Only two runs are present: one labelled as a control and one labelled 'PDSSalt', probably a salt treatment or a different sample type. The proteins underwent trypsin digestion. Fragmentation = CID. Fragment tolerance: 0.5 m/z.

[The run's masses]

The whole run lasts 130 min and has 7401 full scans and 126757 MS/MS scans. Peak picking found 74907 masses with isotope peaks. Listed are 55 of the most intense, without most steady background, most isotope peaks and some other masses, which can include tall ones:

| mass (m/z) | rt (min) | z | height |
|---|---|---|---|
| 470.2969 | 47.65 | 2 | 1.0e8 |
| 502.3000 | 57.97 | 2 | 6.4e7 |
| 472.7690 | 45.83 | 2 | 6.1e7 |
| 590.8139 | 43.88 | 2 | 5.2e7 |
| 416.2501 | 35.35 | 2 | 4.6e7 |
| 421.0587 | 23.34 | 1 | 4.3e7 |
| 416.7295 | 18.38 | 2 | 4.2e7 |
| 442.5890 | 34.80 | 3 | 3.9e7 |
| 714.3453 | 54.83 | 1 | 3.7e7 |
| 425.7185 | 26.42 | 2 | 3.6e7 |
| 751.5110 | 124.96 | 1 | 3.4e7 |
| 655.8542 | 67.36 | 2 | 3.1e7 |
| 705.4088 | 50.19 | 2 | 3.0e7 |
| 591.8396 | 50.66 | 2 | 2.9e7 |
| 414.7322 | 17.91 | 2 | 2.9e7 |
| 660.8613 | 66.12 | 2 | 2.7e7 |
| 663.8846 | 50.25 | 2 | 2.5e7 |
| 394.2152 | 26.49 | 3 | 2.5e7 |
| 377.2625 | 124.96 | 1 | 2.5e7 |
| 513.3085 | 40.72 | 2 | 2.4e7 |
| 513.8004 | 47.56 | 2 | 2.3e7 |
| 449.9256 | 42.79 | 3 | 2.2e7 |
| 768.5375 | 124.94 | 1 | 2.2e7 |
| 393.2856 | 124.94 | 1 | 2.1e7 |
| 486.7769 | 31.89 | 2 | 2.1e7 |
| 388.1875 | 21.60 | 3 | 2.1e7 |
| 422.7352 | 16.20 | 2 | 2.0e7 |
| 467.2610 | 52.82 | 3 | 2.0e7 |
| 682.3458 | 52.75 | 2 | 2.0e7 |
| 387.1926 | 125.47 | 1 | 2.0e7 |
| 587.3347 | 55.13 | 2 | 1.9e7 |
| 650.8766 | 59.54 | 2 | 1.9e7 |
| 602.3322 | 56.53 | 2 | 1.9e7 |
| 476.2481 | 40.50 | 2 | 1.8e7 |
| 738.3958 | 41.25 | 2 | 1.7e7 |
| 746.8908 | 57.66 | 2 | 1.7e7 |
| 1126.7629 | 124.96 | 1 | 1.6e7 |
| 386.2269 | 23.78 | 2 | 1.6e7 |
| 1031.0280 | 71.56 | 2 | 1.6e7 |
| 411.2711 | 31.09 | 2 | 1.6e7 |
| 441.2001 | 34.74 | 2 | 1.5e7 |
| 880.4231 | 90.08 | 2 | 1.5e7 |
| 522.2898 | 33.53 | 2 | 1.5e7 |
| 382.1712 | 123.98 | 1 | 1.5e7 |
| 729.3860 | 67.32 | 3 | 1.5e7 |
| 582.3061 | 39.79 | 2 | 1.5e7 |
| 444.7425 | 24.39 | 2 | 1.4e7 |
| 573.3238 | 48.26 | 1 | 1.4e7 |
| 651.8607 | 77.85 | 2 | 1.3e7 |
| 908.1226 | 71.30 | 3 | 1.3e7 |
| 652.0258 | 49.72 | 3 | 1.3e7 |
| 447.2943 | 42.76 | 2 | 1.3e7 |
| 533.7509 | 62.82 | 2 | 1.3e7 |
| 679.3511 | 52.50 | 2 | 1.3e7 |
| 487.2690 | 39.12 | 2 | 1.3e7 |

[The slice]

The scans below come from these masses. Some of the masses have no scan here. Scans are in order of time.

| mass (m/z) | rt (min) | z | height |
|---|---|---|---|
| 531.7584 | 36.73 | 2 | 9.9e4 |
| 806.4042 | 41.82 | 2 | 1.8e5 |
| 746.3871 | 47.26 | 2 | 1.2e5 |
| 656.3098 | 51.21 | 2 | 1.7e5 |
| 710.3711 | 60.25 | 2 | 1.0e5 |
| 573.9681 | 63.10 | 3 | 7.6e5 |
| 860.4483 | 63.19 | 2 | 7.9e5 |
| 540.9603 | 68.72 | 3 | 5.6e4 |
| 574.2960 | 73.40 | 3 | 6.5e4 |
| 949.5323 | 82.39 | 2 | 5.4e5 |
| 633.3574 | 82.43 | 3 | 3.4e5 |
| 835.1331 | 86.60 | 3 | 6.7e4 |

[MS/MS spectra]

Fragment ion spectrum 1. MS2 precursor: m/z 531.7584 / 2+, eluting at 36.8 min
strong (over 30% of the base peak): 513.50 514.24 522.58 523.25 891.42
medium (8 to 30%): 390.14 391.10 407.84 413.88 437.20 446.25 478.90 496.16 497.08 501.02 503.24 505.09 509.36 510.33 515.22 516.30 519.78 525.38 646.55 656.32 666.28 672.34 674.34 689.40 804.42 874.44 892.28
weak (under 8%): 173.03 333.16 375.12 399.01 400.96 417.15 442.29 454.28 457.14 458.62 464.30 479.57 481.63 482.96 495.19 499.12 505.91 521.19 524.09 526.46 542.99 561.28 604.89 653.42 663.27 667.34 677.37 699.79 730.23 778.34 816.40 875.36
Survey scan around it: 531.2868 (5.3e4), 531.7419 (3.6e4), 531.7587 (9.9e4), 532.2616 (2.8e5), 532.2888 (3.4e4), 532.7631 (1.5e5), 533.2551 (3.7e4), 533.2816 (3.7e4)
Interpreted peaks:
333.16 y2
446.25 y3
522.58 p-H2O 2+
672.34 y5
730.23 b7
874.44 y7
875.36 y7 isotope
Peptide: STSDPEIWK, probability 35%

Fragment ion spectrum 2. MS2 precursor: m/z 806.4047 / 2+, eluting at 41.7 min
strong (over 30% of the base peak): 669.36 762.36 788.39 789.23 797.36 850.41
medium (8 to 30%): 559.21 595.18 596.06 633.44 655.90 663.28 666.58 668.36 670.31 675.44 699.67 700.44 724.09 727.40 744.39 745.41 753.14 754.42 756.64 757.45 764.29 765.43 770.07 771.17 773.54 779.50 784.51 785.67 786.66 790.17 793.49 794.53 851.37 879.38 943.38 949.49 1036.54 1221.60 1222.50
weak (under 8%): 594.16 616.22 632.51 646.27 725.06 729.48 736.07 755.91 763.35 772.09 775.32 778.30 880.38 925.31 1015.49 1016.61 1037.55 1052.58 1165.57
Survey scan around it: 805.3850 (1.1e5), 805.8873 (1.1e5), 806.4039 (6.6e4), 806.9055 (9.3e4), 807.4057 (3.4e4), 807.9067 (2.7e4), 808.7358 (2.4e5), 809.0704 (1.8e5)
Interpreted peaks:
559.21 b5-NH3
595.18 y5
646.27 b6-NH3
663.28 b6
675.44 y13 2+
744.39 b7-H2O
762.36 b7
763.35 b7 isotope
775.32 y7-H2O
793.49 y7
794.53 y7 isotope
797.36 p-H2O 2+
850.41 y8
851.37 y8 isotope
949.49 y9
1036.54 y10
1037.55 y10 isotope
1221.60 y12
1222.50 y12 isotope
Peptide: VYQGQSVGPTTFEAK, probability 99%

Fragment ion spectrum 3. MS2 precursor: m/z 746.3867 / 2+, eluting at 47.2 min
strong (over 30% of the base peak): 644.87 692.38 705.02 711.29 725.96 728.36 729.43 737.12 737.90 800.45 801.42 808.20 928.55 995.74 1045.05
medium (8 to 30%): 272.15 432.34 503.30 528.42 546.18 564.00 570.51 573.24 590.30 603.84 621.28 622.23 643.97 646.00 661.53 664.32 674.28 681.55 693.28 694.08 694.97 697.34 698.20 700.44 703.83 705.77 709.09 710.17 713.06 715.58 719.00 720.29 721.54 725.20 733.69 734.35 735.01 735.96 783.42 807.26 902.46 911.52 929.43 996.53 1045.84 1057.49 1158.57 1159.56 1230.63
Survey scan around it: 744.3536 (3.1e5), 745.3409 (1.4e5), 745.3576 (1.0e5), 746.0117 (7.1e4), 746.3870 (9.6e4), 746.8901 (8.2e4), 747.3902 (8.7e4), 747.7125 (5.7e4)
Interpreted peaks:
432.34 y4
503.30 y5
546.18 b5-H2O
573.24 y6-NH3
590.30 y6
661.53 y12 2+
664.32 a6
674.28 b6-H2O
692.38 b6
693.28 b6 isotope
737.12 p-H2O 2+
783.42 y8-NH3
800.45 y8
801.42 y8 isotope
902.46 b8
911.52 y9-NH3
928.55 y9
929.43 y9 isotope
1057.49 y10
1158.57 y11
1159.56 y11 isotope
1230.63 b12
Peptide: IGYTEQPLSAGIDK, probability 99%

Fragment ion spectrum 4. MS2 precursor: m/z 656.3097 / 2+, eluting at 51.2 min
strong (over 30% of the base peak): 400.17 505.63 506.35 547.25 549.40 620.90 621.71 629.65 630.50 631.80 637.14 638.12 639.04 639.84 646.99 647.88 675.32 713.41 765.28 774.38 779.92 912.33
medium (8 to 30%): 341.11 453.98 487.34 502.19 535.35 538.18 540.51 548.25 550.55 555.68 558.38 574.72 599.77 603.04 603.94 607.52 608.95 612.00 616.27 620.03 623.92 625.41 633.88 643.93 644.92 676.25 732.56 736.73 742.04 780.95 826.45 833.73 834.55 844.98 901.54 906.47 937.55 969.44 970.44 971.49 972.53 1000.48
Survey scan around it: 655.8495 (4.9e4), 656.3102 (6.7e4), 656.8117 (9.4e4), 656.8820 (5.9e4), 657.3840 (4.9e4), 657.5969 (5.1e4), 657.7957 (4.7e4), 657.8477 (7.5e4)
Interpreted peaks:
400.17 y3
538.18 b4
547.25 y4
548.25 y4 isotope
549.40 y8 2+
637.14 b5
646.99 p-H2O 2+
675.32 y5
676.25 y5 isotope
765.28 b6
774.38 y6
912.33 b7
937.55 y7
Peptide: DVC(+57.02)YVQFPQR, probability 99%

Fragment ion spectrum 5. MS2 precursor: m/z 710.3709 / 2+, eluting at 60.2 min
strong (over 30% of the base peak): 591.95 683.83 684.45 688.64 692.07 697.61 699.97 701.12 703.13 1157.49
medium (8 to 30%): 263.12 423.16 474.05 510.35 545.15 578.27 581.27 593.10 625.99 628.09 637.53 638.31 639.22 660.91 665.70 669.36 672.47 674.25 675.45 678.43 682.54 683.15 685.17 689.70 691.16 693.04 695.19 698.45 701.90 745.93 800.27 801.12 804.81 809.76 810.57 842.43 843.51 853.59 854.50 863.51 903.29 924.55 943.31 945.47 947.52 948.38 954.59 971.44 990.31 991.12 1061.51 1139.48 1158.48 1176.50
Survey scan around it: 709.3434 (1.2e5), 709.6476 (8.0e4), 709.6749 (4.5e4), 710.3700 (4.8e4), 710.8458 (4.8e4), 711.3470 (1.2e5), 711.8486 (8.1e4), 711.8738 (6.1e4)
Interpreted peaks:
578.27 b5
672.47 y6
842.43 y8
843.51 y8 isotope
863.51 b8
971.44 y9
1061.51 b10
1176.50 b11
Peptide: YTALEGLDVVDPK, probability 90%

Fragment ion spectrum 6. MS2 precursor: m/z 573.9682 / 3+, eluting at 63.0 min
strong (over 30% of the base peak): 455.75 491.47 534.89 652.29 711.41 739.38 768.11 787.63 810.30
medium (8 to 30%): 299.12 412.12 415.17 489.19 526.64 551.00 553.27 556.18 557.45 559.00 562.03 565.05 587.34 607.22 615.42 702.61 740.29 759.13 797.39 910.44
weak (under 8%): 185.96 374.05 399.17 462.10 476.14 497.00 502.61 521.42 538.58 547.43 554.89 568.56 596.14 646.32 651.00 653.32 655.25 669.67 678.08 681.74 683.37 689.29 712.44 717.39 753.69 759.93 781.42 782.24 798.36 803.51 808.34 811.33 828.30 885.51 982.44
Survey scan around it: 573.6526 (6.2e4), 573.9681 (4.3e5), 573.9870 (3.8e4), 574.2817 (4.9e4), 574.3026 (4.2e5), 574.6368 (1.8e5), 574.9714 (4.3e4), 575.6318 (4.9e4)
Interpreted peaks:
185.96 b2
299.12 b3
399.17 b8 2+
412.12 b4
455.75 b9 2+
489.19 y4
491.47 b10 2+
526.64 y9 2+
534.89 b11 2+
553.27 y10-H2O 2+
607.22 b12-H2O 2+
652.29 y5
653.32 y5 isotope
711.41 y13 2+
739.38 y6
740.29 y6 isotope
768.11 y14 2+
787.63 b15 2+
797.39 b8
798.36 b8 isotope
803.51 y15 2+
810.30 y7
811.33 y7 isotope
910.44 b9
Peptide: NAIINAAELASYDQVK, probability 99%

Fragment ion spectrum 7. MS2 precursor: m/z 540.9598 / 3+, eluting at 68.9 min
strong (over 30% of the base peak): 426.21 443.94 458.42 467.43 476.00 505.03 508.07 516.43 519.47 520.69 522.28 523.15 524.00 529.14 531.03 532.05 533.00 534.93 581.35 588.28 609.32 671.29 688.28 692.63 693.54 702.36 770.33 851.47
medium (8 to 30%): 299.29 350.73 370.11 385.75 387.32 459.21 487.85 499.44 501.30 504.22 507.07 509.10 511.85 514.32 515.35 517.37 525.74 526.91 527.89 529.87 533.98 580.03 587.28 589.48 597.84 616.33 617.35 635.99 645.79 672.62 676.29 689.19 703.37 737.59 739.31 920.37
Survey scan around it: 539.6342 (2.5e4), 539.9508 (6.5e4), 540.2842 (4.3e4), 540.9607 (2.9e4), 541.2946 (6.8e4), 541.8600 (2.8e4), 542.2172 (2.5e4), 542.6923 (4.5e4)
Interpreted peaks:
370.11 b3
385.75 b7 2+
426.21 y7 2+ or y4-H2O
467.43 b8 2+
476.00 y8 2+
501.30 b4
504.22 y9 2+
534.93 p-H2O 3+
645.79 b11 2+
671.29 b6
688.28 y6
689.19 y6 isotope
702.36 b12 2+
770.33 b7
851.47 y7
Peptide: LQQMLGVYDEILAK, probability 50%; or LQQMIGVYDEILAK, probability 50%
These differ only by I and L, which have the same mass.

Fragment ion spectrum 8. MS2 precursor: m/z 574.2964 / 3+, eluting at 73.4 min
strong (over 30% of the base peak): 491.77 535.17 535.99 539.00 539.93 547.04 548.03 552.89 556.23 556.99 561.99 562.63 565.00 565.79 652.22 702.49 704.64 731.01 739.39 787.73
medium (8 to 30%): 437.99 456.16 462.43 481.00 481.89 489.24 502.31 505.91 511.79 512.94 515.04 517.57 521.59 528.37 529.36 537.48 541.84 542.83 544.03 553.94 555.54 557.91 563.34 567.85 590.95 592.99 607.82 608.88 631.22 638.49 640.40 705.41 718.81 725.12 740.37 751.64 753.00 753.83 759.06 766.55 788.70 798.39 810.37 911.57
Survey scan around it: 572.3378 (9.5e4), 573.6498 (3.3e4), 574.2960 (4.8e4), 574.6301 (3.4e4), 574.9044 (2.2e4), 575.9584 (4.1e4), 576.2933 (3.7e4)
Interpreted peaks:
462.43 y8 2+
489.24 y4
491.77 b10 2+
535.17 b11 2+
562.63 y10 2+
652.22 y5
739.39 y6
740.37 y6 isotope
787.73 b15 2+
798.39 b8
810.37 y7
911.57 b9
Peptide: NAIIN(+0.98)AAELASYDQVK, probability 40%; or N(+0.98)AIINAAELASYDQVK, probability 35%
Positional isomers that this scan does not fully resolve.

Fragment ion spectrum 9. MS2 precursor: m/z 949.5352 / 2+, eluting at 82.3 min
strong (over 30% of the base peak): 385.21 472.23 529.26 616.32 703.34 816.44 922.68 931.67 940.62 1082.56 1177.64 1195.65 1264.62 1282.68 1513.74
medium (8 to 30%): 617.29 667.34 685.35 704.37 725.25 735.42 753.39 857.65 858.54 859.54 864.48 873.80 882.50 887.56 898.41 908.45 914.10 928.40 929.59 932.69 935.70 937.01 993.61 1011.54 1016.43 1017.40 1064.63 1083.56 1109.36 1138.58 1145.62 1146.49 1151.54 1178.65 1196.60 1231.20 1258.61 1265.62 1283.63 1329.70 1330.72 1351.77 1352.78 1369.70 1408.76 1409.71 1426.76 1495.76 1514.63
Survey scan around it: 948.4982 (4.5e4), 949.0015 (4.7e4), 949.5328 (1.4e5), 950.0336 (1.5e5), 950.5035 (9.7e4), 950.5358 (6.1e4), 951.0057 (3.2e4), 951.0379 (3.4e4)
Interpreted peaks:
385.21 y3
472.23 y4
529.26 y5
616.32 y6
617.29 y6 isotope
685.35 y7-H2O
703.34 y7
704.37 y7 isotope
735.42 b8-H2O
753.39 b8
816.44 y8
857.65 y17 2+
864.48 b9-H2O
882.50 b9
887.56 y9
940.62 p-H2O 2+
993.61 b10-H2O
1011.54 b10
1016.43 y10
1017.40 y10 isotope
1064.63 b11-H2O
1082.56 b11
1083.56 b11 isotope
1145.62 y11
1146.49 y11 isotope
1177.64 b12-H2O
1178.65 b12-H2O isotope
1195.65 b12
1196.60 b12 isotope
1258.61 y12
1264.62 b13-H2O
1265.62 b13-H2O isotope
1282.68 b13
1283.63 b13 isotope
1329.70 y13
1330.72 y13 isotope
1351.77 b14-H2O
1352.78 b14-H2O isotope
1369.70 b14
1408.76 b15-H2O
1409.71 b15-H2O isotope
1426.76 b15
1495.76 b16-H2O
1513.74 b16
1514.63 b16 isotope
Peptide: LALGTLALEEALSSGSPIR, probability 99%

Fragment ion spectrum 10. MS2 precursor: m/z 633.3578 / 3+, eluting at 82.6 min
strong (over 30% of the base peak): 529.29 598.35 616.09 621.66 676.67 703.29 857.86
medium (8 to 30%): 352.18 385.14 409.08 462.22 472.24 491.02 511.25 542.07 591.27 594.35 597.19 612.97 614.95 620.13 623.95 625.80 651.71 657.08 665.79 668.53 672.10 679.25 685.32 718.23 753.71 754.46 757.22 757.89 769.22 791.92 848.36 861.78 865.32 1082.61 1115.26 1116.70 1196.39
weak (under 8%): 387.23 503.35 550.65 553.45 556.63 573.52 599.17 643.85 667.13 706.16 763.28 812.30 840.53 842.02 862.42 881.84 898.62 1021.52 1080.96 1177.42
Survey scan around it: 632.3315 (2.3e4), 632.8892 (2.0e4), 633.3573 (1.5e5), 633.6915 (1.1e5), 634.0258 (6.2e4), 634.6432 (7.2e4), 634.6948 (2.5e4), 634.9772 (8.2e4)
The same neutral mass as scan 9, in a different charge state and at about the same time. The peaks in common include scan 9's b11, y3, y4, y5, y6, y7 and y17 2+.
Interpreted peaks:
352.18 y7 2+
385.14 y3
472.24 y4
511.25 y5-H2O
529.29 y5
542.07 b11 2+
573.52 y11 2+
598.35 b12 2+
616.09 y6
665.79 y13 2+
676.67 b14-H2O 2+
685.32 b14 2+ or y7-H2O
703.29 y7
757.22 b16 2+
857.86 y17 2+
862.42 b18 2+
1082.61 b11
Peptide: LALGTLALEEALSSGSPIR, probability 99%

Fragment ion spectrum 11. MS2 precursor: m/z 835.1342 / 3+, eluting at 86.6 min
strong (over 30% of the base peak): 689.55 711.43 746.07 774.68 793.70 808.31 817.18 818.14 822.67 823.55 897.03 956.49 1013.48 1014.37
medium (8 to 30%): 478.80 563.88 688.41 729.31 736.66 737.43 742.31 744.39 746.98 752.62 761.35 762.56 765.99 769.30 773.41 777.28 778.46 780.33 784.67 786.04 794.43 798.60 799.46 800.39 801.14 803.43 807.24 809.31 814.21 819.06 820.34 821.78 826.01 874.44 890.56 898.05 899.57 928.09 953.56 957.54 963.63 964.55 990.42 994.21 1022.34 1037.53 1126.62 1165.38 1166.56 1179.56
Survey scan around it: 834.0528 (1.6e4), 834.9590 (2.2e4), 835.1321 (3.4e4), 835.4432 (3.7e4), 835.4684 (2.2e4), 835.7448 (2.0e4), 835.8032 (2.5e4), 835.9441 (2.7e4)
Interpreted peaks:
689.55 b12 2+
711.43 b6
744.39 y6
746.07 b13 2+
774.68 b14 2+
897.03 y16 2+
953.56 y17 2+
956.49 y8
957.54 y8 isotope
994.21 b18 2+
1013.48 y9
1014.37 y9 isotope
1126.62 y10
1165.38 b21 2+
Peptide: KLQDLLPTIINQLGPDNLDNLR, probability 99%

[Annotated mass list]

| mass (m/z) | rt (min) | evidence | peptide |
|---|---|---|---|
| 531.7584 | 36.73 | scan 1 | STSDPEIWK (only a guess) |
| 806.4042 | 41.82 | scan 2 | VYQGQSVGPTTFEAK |
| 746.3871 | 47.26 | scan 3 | IGYTEQPLSAGIDK |
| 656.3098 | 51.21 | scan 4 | DVC(+57.02)YVQFPQR |
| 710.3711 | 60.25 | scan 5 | YTALEGLDVVDPK |
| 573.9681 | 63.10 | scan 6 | NAIINAAELASYDQVK |
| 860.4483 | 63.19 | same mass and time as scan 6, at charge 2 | NAIINAAELASYDQVK |
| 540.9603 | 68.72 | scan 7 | LQQMLGVYDEILAK (I or L uncertain) |
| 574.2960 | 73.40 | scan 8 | NAIIN(+0.98)AAELASYDQVK (only a guess) |
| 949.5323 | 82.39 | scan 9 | LALGTLALEEALSSGSPIR |
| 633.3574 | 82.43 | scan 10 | LALGTLALEEALSSGSPIR |
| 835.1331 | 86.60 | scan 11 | KLQDLLPTIINQLGPDNLDNLR |